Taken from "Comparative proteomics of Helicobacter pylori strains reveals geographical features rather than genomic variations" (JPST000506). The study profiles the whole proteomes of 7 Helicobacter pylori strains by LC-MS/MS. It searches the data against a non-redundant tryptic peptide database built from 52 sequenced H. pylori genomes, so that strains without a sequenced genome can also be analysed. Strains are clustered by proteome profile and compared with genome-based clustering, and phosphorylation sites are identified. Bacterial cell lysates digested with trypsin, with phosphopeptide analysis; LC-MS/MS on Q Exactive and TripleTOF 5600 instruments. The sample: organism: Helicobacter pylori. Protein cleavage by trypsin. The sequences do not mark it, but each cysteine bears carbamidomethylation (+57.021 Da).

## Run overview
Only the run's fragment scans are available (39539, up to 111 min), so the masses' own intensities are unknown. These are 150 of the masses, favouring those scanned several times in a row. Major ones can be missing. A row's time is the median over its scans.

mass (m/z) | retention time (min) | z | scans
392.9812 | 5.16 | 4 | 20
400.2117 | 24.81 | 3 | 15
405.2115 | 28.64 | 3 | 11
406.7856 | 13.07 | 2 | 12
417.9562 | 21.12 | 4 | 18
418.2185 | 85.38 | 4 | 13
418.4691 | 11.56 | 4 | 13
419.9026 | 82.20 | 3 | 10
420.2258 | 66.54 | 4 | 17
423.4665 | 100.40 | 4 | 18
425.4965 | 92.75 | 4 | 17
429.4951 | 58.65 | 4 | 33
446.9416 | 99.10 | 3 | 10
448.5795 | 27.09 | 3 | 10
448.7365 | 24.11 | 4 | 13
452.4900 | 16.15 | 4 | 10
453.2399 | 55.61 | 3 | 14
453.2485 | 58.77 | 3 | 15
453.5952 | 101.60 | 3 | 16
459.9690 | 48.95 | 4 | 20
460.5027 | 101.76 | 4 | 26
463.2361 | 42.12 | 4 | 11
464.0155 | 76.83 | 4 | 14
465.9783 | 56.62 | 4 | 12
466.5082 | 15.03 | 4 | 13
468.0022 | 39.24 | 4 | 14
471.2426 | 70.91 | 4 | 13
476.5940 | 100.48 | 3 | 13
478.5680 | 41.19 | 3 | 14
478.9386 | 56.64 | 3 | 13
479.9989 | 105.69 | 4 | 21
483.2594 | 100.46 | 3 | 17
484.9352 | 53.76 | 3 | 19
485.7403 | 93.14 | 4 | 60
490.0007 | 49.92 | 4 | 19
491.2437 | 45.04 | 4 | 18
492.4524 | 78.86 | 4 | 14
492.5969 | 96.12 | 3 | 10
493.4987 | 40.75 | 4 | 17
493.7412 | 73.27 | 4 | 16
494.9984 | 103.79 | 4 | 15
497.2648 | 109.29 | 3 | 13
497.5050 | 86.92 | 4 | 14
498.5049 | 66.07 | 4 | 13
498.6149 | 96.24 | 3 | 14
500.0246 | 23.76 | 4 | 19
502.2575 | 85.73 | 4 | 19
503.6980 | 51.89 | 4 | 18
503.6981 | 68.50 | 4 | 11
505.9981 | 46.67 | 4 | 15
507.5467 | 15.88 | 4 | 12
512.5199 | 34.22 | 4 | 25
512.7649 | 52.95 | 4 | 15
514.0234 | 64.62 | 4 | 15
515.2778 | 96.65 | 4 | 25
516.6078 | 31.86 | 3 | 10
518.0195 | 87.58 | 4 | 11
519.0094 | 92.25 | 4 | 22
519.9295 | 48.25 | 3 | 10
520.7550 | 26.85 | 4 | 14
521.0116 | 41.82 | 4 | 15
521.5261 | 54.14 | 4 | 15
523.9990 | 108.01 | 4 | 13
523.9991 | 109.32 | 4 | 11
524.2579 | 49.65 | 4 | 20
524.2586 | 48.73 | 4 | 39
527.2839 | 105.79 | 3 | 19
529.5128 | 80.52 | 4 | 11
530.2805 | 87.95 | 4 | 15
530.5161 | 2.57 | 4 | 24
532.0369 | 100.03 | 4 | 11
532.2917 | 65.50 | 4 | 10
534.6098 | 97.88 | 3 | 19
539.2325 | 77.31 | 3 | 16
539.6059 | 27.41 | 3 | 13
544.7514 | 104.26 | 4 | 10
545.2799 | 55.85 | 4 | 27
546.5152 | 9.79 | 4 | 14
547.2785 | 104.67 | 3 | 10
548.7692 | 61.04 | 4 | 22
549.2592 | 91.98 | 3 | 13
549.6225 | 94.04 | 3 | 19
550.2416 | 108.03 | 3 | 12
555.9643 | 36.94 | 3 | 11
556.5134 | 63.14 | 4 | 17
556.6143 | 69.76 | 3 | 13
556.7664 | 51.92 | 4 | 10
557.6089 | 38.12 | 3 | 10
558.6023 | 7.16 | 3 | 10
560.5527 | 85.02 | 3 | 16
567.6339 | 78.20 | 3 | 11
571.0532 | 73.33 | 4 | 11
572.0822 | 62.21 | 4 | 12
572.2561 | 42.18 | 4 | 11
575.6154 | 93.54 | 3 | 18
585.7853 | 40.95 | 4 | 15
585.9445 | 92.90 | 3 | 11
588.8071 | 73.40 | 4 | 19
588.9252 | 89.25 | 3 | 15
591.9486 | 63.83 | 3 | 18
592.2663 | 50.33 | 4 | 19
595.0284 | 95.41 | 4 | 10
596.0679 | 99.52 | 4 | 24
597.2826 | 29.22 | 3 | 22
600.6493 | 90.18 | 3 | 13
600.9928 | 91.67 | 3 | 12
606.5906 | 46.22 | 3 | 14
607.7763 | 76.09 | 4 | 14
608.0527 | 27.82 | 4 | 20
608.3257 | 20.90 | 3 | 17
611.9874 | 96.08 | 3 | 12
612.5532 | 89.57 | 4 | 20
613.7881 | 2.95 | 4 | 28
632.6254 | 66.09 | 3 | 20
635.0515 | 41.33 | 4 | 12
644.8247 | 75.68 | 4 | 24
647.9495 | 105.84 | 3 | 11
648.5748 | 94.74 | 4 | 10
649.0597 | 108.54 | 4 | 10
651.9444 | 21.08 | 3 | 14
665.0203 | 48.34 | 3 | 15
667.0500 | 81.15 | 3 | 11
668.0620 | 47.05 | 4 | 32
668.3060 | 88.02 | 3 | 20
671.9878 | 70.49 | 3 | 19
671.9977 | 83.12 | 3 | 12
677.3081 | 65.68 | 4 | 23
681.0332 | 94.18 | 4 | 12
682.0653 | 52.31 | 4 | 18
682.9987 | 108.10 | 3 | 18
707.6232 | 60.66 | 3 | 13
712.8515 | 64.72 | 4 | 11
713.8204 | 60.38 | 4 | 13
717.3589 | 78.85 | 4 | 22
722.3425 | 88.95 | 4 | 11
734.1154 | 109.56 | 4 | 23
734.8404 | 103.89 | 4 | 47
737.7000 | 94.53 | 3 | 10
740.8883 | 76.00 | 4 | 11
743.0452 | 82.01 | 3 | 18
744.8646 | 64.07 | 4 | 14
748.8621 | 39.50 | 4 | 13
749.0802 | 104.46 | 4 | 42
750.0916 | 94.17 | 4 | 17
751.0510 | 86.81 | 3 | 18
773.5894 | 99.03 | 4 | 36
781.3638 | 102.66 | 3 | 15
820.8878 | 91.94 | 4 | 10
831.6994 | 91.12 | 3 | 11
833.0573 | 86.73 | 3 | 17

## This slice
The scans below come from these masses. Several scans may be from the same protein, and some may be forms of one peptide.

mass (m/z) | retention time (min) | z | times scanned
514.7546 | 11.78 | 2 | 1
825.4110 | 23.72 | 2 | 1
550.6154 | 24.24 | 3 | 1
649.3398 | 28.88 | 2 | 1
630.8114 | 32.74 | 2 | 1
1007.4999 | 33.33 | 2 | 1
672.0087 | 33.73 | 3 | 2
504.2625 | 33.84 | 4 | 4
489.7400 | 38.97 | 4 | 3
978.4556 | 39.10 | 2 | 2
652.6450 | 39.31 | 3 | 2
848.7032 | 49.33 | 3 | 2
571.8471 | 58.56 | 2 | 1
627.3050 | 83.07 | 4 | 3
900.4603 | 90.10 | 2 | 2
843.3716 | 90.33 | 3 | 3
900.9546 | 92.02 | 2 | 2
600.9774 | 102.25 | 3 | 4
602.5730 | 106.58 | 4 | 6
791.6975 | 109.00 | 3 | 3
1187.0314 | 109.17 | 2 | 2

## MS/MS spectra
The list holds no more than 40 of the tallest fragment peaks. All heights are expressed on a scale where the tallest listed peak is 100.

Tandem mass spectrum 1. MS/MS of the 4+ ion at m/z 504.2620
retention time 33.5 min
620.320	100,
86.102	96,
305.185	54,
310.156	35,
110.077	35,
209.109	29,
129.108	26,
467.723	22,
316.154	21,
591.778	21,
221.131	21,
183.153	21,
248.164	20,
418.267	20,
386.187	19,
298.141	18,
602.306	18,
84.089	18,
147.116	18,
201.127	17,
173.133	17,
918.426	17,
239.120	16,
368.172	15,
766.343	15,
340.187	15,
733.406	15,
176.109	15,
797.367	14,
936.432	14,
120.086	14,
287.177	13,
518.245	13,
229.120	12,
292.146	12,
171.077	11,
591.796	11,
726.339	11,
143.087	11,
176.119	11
Assignments: y1 +K at 147.116, y2 +T at 248.164, y3 +G at 305.185, y4 +L at 418.267, y6 +DS at 620.320, y7 +I at 733.406, b3 +FTH at 386.187, b4 2+ +A at 229.120, b7 +THA at 766.343, b11 2+ at 591.778, y3-H2O at 287.177, y4-NH3 2+ at 201.127, y6-H2O at 602.306, b3-H2O at 368.172, b9-H2O at 936.432, a1 at 120.086, a2 at 221.131, HA internal at 209.109, TH internal at 239.120, THA-H2O internal at 292.146, SID-H2O internal at 298.141, THA internal at 310.156, SID internal at 316.154
Call: FTHATHATSIDVIDSLGTK
Reliability: very high
Source protein: Flagellar hook protein FlgE (flgE, P50610)

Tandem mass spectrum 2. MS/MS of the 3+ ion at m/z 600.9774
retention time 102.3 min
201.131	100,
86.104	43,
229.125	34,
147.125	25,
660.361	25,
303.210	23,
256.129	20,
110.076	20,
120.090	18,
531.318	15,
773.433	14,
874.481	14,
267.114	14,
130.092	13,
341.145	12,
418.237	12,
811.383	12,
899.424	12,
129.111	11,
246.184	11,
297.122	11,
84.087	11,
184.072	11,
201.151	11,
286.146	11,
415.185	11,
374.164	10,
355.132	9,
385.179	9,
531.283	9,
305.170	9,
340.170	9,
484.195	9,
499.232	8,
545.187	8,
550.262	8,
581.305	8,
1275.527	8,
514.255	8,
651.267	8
Assignments: y2 +VK at 246.184, y3 +G at 303.210, y4 +N(deam) at 418.237, y5 +L at 531.318, y6 +E at 660.361, y7 +L at 773.433, y8 +T at 874.481, b2 +DI at 229.125, y1-NH3 at 130.092, a2 at 201.131, PSA internal at 256.129, LN(deam)G internal at 286.146, PSAE internal at 385.179, ELN(deam)G internal at 415.185
Call: DILPSAENSTLELN(deam)GVK
Reliability: very high
Source protein: Flagellar hook protein FlgE (flgE, P50610)

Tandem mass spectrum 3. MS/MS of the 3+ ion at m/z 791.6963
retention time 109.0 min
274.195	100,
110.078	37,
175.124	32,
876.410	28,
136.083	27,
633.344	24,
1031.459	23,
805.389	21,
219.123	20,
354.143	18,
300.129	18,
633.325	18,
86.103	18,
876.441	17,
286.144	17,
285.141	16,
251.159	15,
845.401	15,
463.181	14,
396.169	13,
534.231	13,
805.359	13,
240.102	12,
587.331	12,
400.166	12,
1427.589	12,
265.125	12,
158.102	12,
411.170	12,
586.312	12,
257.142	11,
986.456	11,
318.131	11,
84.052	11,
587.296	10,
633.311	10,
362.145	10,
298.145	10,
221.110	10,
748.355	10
Assignments: y1 +R at 175.124, y2 +V at 274.195, y5 +LMD at 633.344, y6 +D at 748.355, y7 +G at 805.389, y8 +A at 876.410, y9-H2O at 986.456, GDL internal at 286.144, QNG internal at 300.129, SET internal at 318.131
Call: ISETYAIEQNGYQAGDLMDVR
Reliability: high
Source protein: Flagellar hook protein FlgE (flgE, P50610)

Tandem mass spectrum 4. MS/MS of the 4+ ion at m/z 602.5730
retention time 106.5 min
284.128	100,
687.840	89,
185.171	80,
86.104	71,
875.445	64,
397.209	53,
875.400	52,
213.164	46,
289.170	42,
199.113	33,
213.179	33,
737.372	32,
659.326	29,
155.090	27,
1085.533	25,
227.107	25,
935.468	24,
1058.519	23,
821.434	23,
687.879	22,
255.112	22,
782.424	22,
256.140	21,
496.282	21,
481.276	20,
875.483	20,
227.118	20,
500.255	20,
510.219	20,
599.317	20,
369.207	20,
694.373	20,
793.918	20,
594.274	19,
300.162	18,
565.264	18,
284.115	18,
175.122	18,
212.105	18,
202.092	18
Assignments: y1 +R at 175.122, y3 +GG at 289.170, y5 +FE at 565.264, y8 +PNV at 875.445, y13 2+ at 659.326, y14 2+ +G at 687.840, y15 2+ +V at 737.372, y16 2+ +L at 793.918, y19 2+ +PGE at 935.468, b2 +VI at 213.164, b8 at 821.434, y10-NH3 at 1085.533, a2 at 185.171, PGEL internal at 397.209, PEPGE internal at 510.219
Call: VIVPEPGELVGGSAARPNVFEGGR
Reliability: high
Source protein: Flagellar hook protein FlgE (flgE, P50610)

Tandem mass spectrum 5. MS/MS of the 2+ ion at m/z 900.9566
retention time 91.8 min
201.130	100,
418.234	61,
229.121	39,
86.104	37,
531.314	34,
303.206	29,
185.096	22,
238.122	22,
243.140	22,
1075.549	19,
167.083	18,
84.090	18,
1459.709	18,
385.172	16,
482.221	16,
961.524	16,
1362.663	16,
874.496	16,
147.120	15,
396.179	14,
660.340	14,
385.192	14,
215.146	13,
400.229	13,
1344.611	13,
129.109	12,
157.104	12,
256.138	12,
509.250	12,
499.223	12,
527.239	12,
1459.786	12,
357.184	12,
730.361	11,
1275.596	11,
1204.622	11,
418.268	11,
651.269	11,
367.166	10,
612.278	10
Same neutral mass as scan 2, in a different charge state, but 11 min earlier. Shared peaks include that scan's b2, y3, y4, y5 and y8.
Assignments: y3 +GVK at 303.206, y4 +N(deam) at 418.234, y5 +L at 531.314, y6 +E at 660.340, y8 +TL at 874.496, y9 +S at 961.524, y10 +N at 1075.549, y11 +E at 1204.622, y12 +A at 1275.596, y13 +S at 1362.663, y14 +P at 1459.709, y14 2+ at 730.361, b2 +DI at 229.121, y13-H2O at 1344.611, a2 at 201.130, PSAE internal at 385.172, PSAEN internal at 499.223
Call: DILPSAENSTLELN(deam)GVK
Reliability: very high
Source protein: Flagellar hook protein FlgE (flgE, P50610)

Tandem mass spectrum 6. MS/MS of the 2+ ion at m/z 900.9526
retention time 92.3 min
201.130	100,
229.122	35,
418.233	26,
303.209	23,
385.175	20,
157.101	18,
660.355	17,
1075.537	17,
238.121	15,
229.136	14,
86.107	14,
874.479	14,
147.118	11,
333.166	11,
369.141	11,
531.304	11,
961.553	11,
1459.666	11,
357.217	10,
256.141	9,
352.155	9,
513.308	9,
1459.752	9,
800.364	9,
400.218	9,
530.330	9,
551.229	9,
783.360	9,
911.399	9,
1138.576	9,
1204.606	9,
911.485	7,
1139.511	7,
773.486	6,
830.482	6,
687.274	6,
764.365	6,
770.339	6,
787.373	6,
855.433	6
The same precursor as scan 5. Shared peaks include that scan's b2, y3, y4, y5, y6, y8, y10 and y11.
Assignments: y1 +K at 147.118, y3 +GV at 303.209, y4 +N(deam) at 418.233, y5 +L at 531.304, y6 +E at 660.355, y8 +TL at 874.479, y9 +S at 961.553, y10 +N at 1075.537, y11 +E at 1204.606, y14 +PSA at 1459.752, b2 +DI at 229.122, y4-H2O at 400.218, a2 at 201.130, GV internal at 157.101, PSAE internal at 385.175
Call: DILPSAENSTLELN(deam)GVK
Reliability: very high
Source protein: Flagellar hook protein FlgE (flgE, P50610)

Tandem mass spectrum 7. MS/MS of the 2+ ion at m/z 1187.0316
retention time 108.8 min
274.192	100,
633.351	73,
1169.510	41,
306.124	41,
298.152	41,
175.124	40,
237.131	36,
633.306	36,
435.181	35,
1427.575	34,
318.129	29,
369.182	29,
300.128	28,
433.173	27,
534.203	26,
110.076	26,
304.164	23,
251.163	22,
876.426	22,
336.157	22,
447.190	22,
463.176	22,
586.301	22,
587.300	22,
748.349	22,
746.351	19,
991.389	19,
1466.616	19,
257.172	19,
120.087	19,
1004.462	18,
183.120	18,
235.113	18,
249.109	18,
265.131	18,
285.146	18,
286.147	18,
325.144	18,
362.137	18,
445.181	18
The same neutral mass as scan 3, in a different charge state and at about the same time. Shared peaks include scan 3's y1, y2, y5, y6 and y8.
Assignments: y1 +R at 175.124, y2 +V at 274.192, y5 +LMD at 633.351, y6 +D at 748.349, y8 +AG at 876.426, y9 +Q at 1004.462, y13 at 1466.616, b2-H2O at 183.120, QNG internal at 300.128, SET internal at 318.129, TYA internal at 336.157
Call: ISETYAIEQNGYQAGDLMDVR
Reliability: high
Source protein: Flagellar hook protein FlgE (flgE, P50610)

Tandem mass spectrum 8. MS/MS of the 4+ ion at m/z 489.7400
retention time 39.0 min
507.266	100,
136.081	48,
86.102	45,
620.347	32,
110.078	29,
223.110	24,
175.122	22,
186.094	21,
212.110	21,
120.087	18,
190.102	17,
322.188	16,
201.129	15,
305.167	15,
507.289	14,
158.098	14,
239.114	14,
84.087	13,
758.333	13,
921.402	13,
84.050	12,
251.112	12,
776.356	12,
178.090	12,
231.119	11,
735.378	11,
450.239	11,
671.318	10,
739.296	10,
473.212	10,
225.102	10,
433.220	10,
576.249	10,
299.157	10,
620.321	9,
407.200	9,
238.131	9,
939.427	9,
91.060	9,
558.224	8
Assignments: y1 +R at 175.122, y2 +F at 322.188, y3 +Q at 450.239, y4 +G at 507.266, y5 +I at 620.347, y6 +D at 735.378, b2 +YS at 251.112, b6 at 739.296, b8 +IS at 939.427, y1-NH3 at 158.098, y2-NH3 at 305.167, y3-NH3 at 433.220, b8-H2O at 921.402, a1 at 136.081, a2 at 223.110, HS internal at 225.102, TH internal at 239.114
Call: YSYTHSISPNADIGQFR
Reliability: very high
Source protein: Flagellar hook protein FlgE (flgE, P50610)

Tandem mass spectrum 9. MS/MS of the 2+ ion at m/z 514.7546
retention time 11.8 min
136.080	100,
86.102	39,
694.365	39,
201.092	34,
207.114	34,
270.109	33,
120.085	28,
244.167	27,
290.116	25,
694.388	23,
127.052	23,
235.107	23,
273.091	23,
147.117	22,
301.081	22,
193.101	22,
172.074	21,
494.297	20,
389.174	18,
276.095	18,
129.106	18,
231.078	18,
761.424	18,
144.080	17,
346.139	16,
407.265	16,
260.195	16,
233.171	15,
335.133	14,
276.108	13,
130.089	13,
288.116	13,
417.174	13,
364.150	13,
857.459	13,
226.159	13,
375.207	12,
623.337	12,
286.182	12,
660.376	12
Assignments: y1 +K at 147.117, y2 +L at 260.195, y3 +F at 407.265, y4 +S at 494.297, y5 +E at 623.337, y6 +A at 694.388, y7 +Y at 857.459, b2 +NG at 172.074, b3 +Y at 335.133, y1-NH3 at 130.089, a2 at 144.080, AES-H2O internal at 270.109, AES internal at 288.116, YAE-H2O internal at 346.139, YAE internal at 364.150
Call: NGYAESFLK
Reliability: very high
Source protein: 6-carboxy-5,6,7,8-tetrahydropterin synthase (B0X56_08455, A0ABD6QUY6)

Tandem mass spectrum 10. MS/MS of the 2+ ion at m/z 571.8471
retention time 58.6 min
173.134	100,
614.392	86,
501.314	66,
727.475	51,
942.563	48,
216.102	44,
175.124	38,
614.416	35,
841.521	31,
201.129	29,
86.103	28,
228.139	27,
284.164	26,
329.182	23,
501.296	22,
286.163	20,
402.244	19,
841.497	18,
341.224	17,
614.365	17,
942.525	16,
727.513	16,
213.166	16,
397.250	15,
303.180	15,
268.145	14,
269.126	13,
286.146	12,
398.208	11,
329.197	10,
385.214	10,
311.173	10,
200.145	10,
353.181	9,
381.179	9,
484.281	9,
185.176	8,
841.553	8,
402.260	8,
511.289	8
Assignments: y1 +R at 175.124, y2 +Q at 303.180, y3 +V at 402.244, y4 +V at 501.314, y5 +I at 614.392, y6 +L at 727.475, y7 +N at 841.521, y8 +T at 942.563, b2 +SL at 201.129, y2-NH3 at 286.146, y3-NH3 at 385.214, y4-NH3 at 484.281, b3-H2O at 284.164, b4-H2O at 398.208, b5-H2O at 511.289, a2 at 173.134, TN internal at 216.102, LTN-H2O internal at 311.173, LTN internal at 329.182
Call: SLTNLIVVQR
Reliability: very high
Source protein: Flagellar hook protein FlgE (flgE, P50610)

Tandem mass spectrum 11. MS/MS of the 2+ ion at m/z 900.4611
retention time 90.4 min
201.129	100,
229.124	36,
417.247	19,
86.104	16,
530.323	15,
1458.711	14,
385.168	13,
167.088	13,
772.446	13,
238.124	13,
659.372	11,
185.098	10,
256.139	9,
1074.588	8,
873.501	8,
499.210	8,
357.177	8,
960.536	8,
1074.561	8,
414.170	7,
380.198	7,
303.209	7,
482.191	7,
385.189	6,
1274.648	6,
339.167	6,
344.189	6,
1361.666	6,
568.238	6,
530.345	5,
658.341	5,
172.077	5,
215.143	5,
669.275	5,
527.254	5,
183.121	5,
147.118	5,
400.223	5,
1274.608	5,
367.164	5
Compared with scan 6, this peptide measures about 0.98 Da lighter. The peaks in common include that scan's b2, y1 and y3. Shifted by that mass: that scan's y4 to 417.247, y5 to 530.323, y6 to 659.372, y8 to 873.501.
Assignments: y1 +K at 147.118, y3 +GV at 303.209, y4 +N at 417.247, y5 +L at 530.323, y6 +E at 659.372, y7 +L at 772.446, y8 +T at 873.501, y9 +S at 960.536, y10 +N at 1074.588, y12 +AE at 1274.648, y13 +S at 1361.666, y14 +P at 1458.711, b2 +DI at 229.124, y4-NH3 at 400.223, a2 at 201.129, TL internal at 215.143, ELN-H2O internal at 339.167, ELN internal at 357.177, PSAE internal at 385.168, PSAEN internal at 499.210
Call: DILPSAENSTLELNGVK
Reliability: very high
Source protein: Flagellar hook protein FlgE (flgE, P50610)

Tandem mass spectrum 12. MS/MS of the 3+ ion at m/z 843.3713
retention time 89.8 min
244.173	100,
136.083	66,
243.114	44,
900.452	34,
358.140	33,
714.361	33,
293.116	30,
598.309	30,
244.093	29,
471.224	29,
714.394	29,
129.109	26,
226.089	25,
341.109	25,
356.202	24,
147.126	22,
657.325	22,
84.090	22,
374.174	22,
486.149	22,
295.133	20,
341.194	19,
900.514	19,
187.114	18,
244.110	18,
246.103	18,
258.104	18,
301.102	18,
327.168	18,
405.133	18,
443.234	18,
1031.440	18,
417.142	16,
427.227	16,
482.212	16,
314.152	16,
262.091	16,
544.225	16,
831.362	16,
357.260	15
Assignments: y2 +PK at 244.173, y3 +I at 357.260, y6 +DQN at 714.394, y8 +SV at 900.452, b11-H2O at 1031.440
Call: VGVGCTSLGSMYEDGDSVDQNIPK
Reliability: low
Other possibilities: VGVGCMSLGSMYEDGDGVDQNIPK (very low)
Another sequence also explains some of the peaks.
Source protein: a variant or close relative of Putative beta-lactamase HcpD (hcpD, O24968), if the peptide is right

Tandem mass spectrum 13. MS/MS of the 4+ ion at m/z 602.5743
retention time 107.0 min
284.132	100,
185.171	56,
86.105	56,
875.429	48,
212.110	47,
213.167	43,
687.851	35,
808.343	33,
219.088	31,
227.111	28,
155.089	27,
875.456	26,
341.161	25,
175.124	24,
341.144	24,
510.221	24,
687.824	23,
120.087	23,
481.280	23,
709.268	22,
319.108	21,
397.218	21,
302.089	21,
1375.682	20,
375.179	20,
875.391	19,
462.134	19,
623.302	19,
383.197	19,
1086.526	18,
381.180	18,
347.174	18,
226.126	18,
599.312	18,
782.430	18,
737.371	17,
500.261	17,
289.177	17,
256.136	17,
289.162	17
The same precursor as scan 4 and at about the same time. Recurring here: that scan's b2, y1, y3, y8, y14 2+ and y15 2+.
Assignments: y1 +R at 175.124, y3 +GG at 289.162, y8 at 875.429, y14 2+ at 687.851, y15 2+ +V at 737.371, b2 +VI at 213.167, y7-NH3 2+ at 381.180, a2 at 185.171, PEPGE internal at 510.221, PEPGEL internal at 623.302
Call: VIVPEPGELVGGSAARPNVFEGGR
Reliability: high
Source protein: Flagellar hook protein FlgE (flgE, P50610)

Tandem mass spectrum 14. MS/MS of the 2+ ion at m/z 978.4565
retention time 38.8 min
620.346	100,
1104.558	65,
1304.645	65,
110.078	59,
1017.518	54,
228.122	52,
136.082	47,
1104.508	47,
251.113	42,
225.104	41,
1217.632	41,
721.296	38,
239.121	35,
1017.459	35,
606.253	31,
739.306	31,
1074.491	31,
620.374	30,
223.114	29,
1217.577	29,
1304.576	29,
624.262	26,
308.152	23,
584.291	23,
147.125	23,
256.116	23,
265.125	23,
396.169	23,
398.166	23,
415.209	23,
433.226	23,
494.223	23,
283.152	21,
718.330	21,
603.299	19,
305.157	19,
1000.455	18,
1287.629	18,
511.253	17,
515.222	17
Assignments: y5 at 620.346, y9 at 1017.518, y10 +S at 1104.558, y11 +I at 1217.632, y12 +S at 1304.645, b4 at 515.222, b6 +HS at 739.306, y2-NH3 at 305.157, y3-NH3 at 433.226, y6-NH3 at 718.330, y9-NH3 at 1000.455, y12-NH3 at 1287.629, b3-H2O at 396.169, b6-H2O at 721.296, a2 at 223.114, PNAD internal at 398.166, PNADI internal at 511.253
Call: YSYTHSISPNADIGQFR
Reliability: high
Source protein: Flagellar hook protein FlgE (flgE, P50610)

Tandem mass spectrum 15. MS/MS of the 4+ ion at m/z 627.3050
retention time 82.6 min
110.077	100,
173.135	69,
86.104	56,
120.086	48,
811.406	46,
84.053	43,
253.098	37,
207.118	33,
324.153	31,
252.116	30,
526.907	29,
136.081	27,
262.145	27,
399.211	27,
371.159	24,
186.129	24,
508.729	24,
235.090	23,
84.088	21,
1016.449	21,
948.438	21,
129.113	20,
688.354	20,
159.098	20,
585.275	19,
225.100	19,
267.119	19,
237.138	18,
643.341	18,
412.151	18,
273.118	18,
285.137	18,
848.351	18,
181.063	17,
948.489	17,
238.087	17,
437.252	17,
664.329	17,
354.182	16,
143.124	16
Assignments: y2 +DK at 262.145, y3 +H at 399.211, y4 +W at 585.275, b4 at 437.252, b6 +NH at 688.354, b7 +C at 848.351, b9-H2O at 1016.449, b9-H2O 2+ at 508.729, a2 at 173.135, SQG internal at 273.118
Call: SLVHNHCVSFSQGIQNLWHDK
Reliability: high
Source protein: 6-carboxy-5,6,7,8-tetrahydropterin synthase (B0X56_08455, A0ABD6QUY6)

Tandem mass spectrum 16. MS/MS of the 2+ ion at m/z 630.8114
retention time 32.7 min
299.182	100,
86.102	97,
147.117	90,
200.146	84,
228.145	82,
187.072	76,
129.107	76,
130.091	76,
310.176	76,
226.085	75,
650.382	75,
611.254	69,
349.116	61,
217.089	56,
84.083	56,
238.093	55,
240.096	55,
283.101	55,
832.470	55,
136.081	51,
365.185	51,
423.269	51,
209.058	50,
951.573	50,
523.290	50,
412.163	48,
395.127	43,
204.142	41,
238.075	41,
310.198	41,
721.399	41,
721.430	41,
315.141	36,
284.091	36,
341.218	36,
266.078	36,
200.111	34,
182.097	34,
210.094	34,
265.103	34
Assignments: y1 +K at 147.117, y2 +Y at 310.176, y3 +L at 423.269, y5 +LN at 650.382, y6 +A at 721.430, b2 +(pyro)-QN at 226.085, b3 +G at 283.101, b4 +E at 412.163, b6 +QA at 611.254, y1-H2O at 129.107, y1-NH3 at 130.091, y7-NH3 at 832.470, b2-NH3 at 209.058, b3-H2O at 265.103, b3-NH3 at 266.078, b4-NH3 at 395.127, LNL internal at 341.218, imm. K-NH3 at 84.083
Call: (pyro)-QNGEQALNLYK
Reliability: very high
Source protein: Putative beta-lactamase HcpD (hcpD, O24968)

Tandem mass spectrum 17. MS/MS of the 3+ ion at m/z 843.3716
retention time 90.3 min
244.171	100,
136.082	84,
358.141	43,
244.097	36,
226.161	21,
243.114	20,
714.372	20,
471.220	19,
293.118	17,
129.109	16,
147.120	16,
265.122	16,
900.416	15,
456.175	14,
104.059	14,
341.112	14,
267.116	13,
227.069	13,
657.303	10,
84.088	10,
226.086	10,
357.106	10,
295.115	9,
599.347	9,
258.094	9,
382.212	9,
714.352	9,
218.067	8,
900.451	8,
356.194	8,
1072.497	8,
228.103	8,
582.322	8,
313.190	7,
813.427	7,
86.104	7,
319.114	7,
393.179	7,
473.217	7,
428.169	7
Assignments: y2 +PK at 244.171, y5 +QNI at 599.347, y6 +D at 714.372, y7 +V at 813.427, y8 +S at 900.451, y10 +GD at 1072.497, b4 at 313.190, b5 +C at 473.217, y5-NH3 at 582.322, b10-H2O at 900.416, QNI internal at 356.194, DQNI internal at 471.220
Call: VGVGCTSLGSMYEDGDSVDQNIPK
Reliability: high
Source protein: a variant or close relative of Putative beta-lactamase HcpD (hcpD, O24968)

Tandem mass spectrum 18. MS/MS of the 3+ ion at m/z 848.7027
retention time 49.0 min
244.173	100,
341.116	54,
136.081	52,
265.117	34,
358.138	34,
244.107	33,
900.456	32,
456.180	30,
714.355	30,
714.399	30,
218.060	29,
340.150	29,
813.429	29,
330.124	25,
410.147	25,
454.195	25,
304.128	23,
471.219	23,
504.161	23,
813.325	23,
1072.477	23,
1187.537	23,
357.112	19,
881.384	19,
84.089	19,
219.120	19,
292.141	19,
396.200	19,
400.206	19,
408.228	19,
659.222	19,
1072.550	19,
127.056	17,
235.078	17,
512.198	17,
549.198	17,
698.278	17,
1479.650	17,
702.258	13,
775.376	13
Compared with scan 17, the neutral mass is about 15.99 Da heavier. Recurring here: that scan's y2, y7 and y8.
Assignments: y2 +PK at 244.173, y6 at 714.399, y7 +V at 813.429, y8 +S at 900.456, y10 +GD at 1072.550, y11 +D at 1187.537, y13 +YE at 1479.650, DQN internal at 358.138, DQNI internal at 471.219
Call: VGVGCTSLGSM(ox)YEDGDSVDQNIPK
Reliability: high
Source protein: a variant or close relative of Putative beta-lactamase HcpD (hcpD, O24968)

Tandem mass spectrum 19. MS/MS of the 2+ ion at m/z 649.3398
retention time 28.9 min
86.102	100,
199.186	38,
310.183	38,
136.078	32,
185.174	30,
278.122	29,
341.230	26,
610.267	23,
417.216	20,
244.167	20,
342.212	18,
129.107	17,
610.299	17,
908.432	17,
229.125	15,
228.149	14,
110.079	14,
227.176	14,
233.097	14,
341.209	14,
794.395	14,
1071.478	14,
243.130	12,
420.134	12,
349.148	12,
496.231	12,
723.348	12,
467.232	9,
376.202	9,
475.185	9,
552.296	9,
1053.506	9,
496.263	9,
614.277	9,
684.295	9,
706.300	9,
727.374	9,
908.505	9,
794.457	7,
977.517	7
Assignments: y2 +YK at 310.183, y4 +GE at 496.231, y5 +N at 610.299, y6 +L at 723.348, y7 +A at 794.395, y8 +N at 908.432, y9 +Y at 1071.478, b2 +LI at 227.176, y9-H2O at 1053.506, a2 at 199.186, YNA internal at 349.148, imm. Y at 136.078
Call: LIYNALNGEYK
Reliability: very high
Source protein: Lipopolysaccharide transport periplasmic protein LptA (lptA, A0ABD6HIC8)

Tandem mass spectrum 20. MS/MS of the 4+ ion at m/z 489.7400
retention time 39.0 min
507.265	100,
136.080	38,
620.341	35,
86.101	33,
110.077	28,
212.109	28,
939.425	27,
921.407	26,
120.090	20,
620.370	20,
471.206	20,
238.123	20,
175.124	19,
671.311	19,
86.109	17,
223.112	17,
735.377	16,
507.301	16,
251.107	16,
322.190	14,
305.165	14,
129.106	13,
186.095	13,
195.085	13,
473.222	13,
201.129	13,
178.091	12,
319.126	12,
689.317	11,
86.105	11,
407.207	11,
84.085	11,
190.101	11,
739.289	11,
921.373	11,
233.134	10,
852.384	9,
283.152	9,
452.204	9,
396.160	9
Same precursor as scan 8 and at about the same time. Recurring here: that scan's b2, b6, b8, y1, y2, y4, y5 and y6.
Assignments: y1 +R at 175.124, y2 +F at 322.190, y4 +GQ at 507.265, y5 +I at 620.341, y6 +D at 735.377, b2 +YS at 251.107, b6 at 739.289, b7 +I at 852.384, b8 +S at 939.425, y2-NH3 at 305.165, y8-NH3 2+ at 452.204, b3-H2O at 396.160, b8-H2O at 921.407, a1 at 136.080, a2 at 223.112
Call: YSYTHSISPNADIGQFR
Reliability: very high
Source protein: Flagellar hook protein FlgE (flgE, P50610)

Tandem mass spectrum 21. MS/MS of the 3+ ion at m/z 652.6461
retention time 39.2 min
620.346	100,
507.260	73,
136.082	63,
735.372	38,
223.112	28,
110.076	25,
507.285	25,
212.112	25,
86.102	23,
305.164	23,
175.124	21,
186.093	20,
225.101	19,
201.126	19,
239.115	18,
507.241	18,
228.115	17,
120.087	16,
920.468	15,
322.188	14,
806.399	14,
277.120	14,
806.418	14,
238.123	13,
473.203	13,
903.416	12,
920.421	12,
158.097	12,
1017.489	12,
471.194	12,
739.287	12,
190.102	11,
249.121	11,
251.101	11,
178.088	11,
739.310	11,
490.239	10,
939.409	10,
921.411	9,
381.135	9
The same neutral mass as scan 8, in a different charge state and at about the same time. The peaks in common include that scan's b6, b8, y1, y2, y4, y5 and y6.
Assignments: y1 +R at 175.124, y2 +F at 322.188, y4 +GQ at 507.260, y5 +I at 620.346, y6 +D at 735.372, y7 +A at 806.418, y8 +N at 920.468, y9 +P at 1017.489, b2 +YS at 251.101, b6 at 739.310, b8 +IS at 939.409, y1-NH3 at 158.097, y2-NH3 at 305.164, y4-NH3 at 490.239, y8-NH3 at 903.416, b8-H2O at 921.411, a2 at 223.112, SI internal at 201.126, TH internal at 239.115
Call: YSYTHSISPNADIGQFR
Reliability: very high
Source protein: Flagellar hook protein FlgE (flgE, P50610)

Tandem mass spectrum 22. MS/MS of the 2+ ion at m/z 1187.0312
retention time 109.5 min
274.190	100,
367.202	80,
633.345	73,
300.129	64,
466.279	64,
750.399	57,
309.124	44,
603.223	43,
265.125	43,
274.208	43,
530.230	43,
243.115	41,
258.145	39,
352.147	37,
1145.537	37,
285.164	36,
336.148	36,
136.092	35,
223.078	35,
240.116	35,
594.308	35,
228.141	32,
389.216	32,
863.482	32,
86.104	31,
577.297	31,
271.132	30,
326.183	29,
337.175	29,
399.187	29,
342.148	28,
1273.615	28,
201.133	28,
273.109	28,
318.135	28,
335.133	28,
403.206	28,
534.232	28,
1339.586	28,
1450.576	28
Assignments: y2 +VR at 274.190, y3 +D at 389.216, y5 +LM at 633.345
Call: ISETYAIEQNGYQAGDLMDVR
Reliability: low
Source protein: Flagellar hook protein FlgE (flgE, P50610), if the peptide is right

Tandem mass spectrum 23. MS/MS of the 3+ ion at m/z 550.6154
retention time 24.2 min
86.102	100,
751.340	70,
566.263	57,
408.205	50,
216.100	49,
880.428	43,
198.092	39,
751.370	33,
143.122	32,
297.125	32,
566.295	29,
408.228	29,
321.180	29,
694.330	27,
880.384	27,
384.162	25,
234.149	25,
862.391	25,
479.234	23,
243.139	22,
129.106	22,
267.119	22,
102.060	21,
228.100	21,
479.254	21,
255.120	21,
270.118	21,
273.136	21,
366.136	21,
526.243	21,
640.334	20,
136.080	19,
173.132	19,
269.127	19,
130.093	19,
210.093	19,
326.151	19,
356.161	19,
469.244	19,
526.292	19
Assignments: y2 +SK at 234.149, y3 +S at 321.180, y4 +S at 408.205, y5 +A at 479.254, y6 +S at 566.263, y8 +GA at 694.330, y9 +G at 751.370, y10 +E at 880.384, y10-H2O at 862.391, b6-H2O at 526.243, b7-NH3 at 640.334, a2 at 143.122, GAS internal at 216.100
Call: GLNTASLIEGGASASSSK
Reliability: high
Source protein: Flagellar hook protein FlgE (flgE, P50610)

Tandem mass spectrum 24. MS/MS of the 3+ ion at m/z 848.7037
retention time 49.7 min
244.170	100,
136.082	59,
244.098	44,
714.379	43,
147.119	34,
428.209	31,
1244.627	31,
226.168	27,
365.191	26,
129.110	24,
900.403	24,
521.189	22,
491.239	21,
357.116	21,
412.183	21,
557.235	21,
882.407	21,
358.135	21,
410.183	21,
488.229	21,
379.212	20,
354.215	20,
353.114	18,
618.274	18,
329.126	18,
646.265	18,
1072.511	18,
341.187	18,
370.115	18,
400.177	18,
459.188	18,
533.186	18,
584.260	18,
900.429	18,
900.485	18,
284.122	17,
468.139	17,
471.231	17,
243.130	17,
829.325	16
Compared with scan 17, the neutral mass is about 16.00 Da heavier. Recurring here: that scan's y2, y6 and y10.
Assignments: y2 +PK at 244.170, y6 at 714.379, y8 +SV at 900.485, y10 +GD at 1072.511, b10-H2O at 900.429
Call: VGVGCTSLGSM(ox)YEDGDSVDQNIPK
Reliability: low
Source protein: a variant or close relative of Putative beta-lactamase HcpD (hcpD, O24968), if the peptide is right

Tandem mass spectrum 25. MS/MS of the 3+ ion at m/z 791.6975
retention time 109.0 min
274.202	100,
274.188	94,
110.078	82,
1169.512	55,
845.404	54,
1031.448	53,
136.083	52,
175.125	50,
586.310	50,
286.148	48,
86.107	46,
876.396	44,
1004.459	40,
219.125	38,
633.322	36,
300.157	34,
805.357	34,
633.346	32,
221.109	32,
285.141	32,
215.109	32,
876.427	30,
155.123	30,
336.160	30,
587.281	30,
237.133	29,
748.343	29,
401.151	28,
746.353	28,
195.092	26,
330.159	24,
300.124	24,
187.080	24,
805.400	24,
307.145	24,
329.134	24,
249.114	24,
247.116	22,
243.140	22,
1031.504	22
Same precursor as scan 3 and at about the same time. Shared peaks include scan 3's y1, y2, y5, y6, y7 and y8.
Assignments: y1 +R at 175.125, y2 +V at 274.188, y5 +LMD at 633.346, y6 +D at 748.343, y7 +G at 805.400, y8 +A at 876.427, y9 +Q at 1004.459, b3 +ISE at 330.159, TYA internal at 336.160
Call: ISETYAIEQNGYQAGDLMDVR
Reliability: high
Source protein: Flagellar hook protein FlgE (flgE, P50610)

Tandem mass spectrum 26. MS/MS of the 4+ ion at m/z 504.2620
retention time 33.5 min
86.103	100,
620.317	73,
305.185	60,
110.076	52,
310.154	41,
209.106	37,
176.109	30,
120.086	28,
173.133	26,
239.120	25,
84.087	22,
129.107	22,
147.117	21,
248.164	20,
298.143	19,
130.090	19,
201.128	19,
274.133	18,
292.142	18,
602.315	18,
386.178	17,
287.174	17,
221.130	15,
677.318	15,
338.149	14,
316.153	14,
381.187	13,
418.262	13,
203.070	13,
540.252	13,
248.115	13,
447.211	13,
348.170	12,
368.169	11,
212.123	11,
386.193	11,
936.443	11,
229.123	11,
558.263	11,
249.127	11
The same precursor as scan 1 and at about the same time. Recurring here: that scan's b3, b4 2+, y1, y2, y3, y4 and y6.
Assignments: y1 +K at 147.117, y2 +T at 248.164, y3 +G at 305.185, y4 +L at 418.262, y6 +DS at 620.317, b2 +FT at 249.127, b3 +H at 386.178, b4 2+ +A at 229.123, b5 +T at 558.263, b6 2+ +H at 348.170, y1-NH3 at 130.090, y3-H2O at 287.174, y4-NH3 2+ at 201.128, y6-H2O at 602.315, b3-H2O at 368.169, b5-H2O at 540.252, b6-H2O at 677.318, b9-H2O at 936.443, a1 at 120.086, a2 at 221.130, DS internal at 203.070, HA internal at 209.106, TH internal at 239.120, THA-H2O internal at 292.142, SID-H2O internal at 298.143, THA internal at 310.154, SID internal at 316.153, ATHA internal at 381.187, HATH internal at 447.211
Call: FTHATHATSIDVIDSLGTK
Reliability: very high
Source protein: Flagellar hook protein FlgE (flgE, P50610)

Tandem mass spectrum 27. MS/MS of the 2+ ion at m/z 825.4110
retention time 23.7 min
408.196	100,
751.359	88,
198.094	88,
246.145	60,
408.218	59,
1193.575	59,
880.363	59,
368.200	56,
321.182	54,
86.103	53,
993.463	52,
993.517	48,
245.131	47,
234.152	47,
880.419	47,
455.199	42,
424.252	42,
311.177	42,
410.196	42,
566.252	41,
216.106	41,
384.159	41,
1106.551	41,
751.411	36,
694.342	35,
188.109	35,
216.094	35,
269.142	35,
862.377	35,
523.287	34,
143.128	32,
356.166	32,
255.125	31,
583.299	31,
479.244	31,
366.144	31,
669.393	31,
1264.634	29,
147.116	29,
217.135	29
Same neutral mass as scan 23, at another charge. Recurring here: that scan's y2, y3, y5, y8 and y9.
Assignments: y1 +K at 147.116, y2 +S at 234.152, y3 +S at 321.182, y4 +S at 408.218, y5 +A at 479.244, y8 +GAS at 694.342, y9 +G at 751.359, y10 +E at 880.419, y11 +I at 993.463, y12 +L at 1106.551, y13 +S at 1193.575, y14 +A at 1264.634, y10-H2O at 862.377, b4-H2O at 368.200
Call: GLNTASLIEGGASASSSK
Reliability: very high
Source protein: Flagellar hook protein FlgE (flgE, P50610)

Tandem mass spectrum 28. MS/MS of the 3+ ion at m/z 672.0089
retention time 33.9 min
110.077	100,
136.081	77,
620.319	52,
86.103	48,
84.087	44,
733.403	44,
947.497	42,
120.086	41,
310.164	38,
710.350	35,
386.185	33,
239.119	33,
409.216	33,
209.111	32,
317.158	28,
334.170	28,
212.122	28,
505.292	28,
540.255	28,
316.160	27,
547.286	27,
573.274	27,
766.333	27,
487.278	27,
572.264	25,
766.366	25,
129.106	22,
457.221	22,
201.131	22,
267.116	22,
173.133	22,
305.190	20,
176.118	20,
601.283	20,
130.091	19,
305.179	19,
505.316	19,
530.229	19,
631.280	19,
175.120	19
The same neutral mass as scan 1, in a different charge state and at about the same time. Recurring here: scan 1's b3, y3, y6 and y7.
Assignments: y3 +GTK at 305.179, y5 +SL at 505.292, y6 +D at 620.319, y7 +I at 733.403, y9 +DV at 947.497, b3 +FTH at 386.185, b4 +A at 457.221, b7 +THA at 766.366, y5-H2O at 487.278, b5-H2O at 540.255
Call: FTHATHATSIDVIDSLGTK
Reliability: high
Source protein: Flagellar hook protein FlgE (flgE, P50610)

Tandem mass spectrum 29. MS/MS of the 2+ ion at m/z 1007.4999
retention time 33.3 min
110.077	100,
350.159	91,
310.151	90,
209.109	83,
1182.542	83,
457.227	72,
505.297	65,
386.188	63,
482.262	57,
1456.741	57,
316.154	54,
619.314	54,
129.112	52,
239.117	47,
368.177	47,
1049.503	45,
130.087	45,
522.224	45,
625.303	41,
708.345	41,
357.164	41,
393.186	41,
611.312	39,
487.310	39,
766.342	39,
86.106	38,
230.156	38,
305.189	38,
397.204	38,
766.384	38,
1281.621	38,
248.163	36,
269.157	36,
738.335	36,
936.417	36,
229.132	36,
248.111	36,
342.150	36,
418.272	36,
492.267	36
Same neutral mass as scan 28, in a different charge state. The peaks in common include scan 28's b3, b4, b7 and y5.
Assignments: y2 +TK at 248.163, y3 +G at 305.189, y4 +L at 418.272, y5 +S at 505.297, y14 at 1456.741, b3 +FTH at 386.188, b4 +A at 457.227, b7 +THA at 766.384, b11 at 1182.542, b12 +V at 1281.621, y1-NH3 at 130.087, y2-H2O at 230.156, y5-H2O at 487.310, b3-H2O at 368.177, b9-H2O at 936.417, b10-H2O at 1049.503, THA internal at 310.151, SID internal at 316.154
Call: FTHATHATSIDVIDSLGTK
Reliability: very high
Source protein: Flagellar hook protein FlgE (flgE, P50610)

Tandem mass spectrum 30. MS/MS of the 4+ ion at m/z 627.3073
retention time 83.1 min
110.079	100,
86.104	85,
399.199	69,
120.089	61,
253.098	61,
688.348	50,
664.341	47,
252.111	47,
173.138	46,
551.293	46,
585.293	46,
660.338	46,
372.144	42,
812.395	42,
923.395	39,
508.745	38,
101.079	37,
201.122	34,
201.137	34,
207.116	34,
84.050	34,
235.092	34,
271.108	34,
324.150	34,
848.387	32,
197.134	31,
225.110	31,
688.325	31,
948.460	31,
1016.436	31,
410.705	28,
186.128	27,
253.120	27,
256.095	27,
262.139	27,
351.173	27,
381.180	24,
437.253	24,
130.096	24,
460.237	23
Same precursor as scan 15. Shared peaks include that scan's b4, b6 and y2.
Assignments: y2 +DK at 262.139, y3 +H at 399.199, y4 +W at 585.293, y6 +NL at 812.395, b2 +SL at 201.122, b4 +VH at 437.253, b5 +N at 551.293, b6 +H at 688.348, b7 +C at 848.387, y3-H2O at 381.180, b9-H2O 2+ at 508.745, VHN internal at 351.173
Call: SLVHNHCVSFSQGIQNLWHDK
Reliability: high
Source protein: 6-carboxy-5,6,7,8-tetrahydropterin synthase (B0X56_08455, A0ABD6QUY6)

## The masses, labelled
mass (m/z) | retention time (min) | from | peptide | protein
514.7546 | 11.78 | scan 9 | NGYAESFLK | 6-carboxy-5,6,7,8-tetrahydropterin synthase (A0ABD6QUY6)
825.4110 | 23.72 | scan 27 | GLNTASLIEGGASASSSK | flgE
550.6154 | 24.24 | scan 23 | GLNTASLIEGGASASSSK | flgE
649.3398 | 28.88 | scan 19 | LIYNALNGEYK | lptA
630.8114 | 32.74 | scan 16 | (pyro)-QNGEQALNLYK | hcpD
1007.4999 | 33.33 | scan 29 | FTHATHATSIDVIDSLGTK | flgE
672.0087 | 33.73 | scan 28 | FTHATHATSIDVIDSLGTK | flgE
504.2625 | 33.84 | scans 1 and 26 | FTHATHATSIDVIDSLGTK | flgE
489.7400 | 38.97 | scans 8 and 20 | YSYTHSISPNADIGQFR | flgE
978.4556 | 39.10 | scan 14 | YSYTHSISPNADIGQFR | flgE
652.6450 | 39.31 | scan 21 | YSYTHSISPNADIGQFR | flgE
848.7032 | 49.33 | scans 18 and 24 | VGVGCTSLGSM(ox)YEDGDSVDQNIPK | a variant or close relative of hcpD
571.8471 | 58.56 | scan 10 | SLTNLIVVQR | flgE
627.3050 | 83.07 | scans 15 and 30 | SLVHNHCVSFSQGIQNLWHDK | 6-carboxy-5,6,7,8-tetrahydropterin synthase (A0ABD6QUY6)
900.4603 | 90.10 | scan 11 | DILPSAENSTLELNGVK | flgE
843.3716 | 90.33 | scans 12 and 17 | VGVGCTSLGSMYEDGDSVDQNIPK | a variant or close relative of hcpD
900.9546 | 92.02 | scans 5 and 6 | DILPSAENSTLELN(deam)GVK | flgE
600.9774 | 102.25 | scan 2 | DILPSAENSTLELN(deam)GVK | flgE
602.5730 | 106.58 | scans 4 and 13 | VIVPEPGELVGGSAARPNVFEGGR | flgE
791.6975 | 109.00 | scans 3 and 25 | ISETYAIEQNGYQAGDLMDVR | flgE
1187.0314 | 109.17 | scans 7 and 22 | ISETYAIEQNGYQAGDLMDVR | flgE

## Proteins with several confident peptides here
- Scans 1, 2, 3, 4, 5, 6, 7, 8, 10, 11, 13, 14, 20, 21, 23, 25, 26, 27, 28 and 29: 7 peptides of Flagellar hook protein FlgE (flgE, P50610). These scans cover residues 264-280, 362-378, 459-495, 514-537, 587-607 and 685-694 of its 718 residues. Scan 22 may belong here too.
- Scans 9, 15 and 30: 2 peptides of 6-carboxy-5,6,7,8-tetrahydropterin synthase (B0X56_08455, A0ABD6QUY6). These scans cover residues 139-147 and 156-176 of its 200 residues.
- Scans 16, 17 and 18: 2 peptides of Putative beta-lactamase HcpD (hcpD, O24968) or of its close relatives. Scans 12 and 24 may belong here too.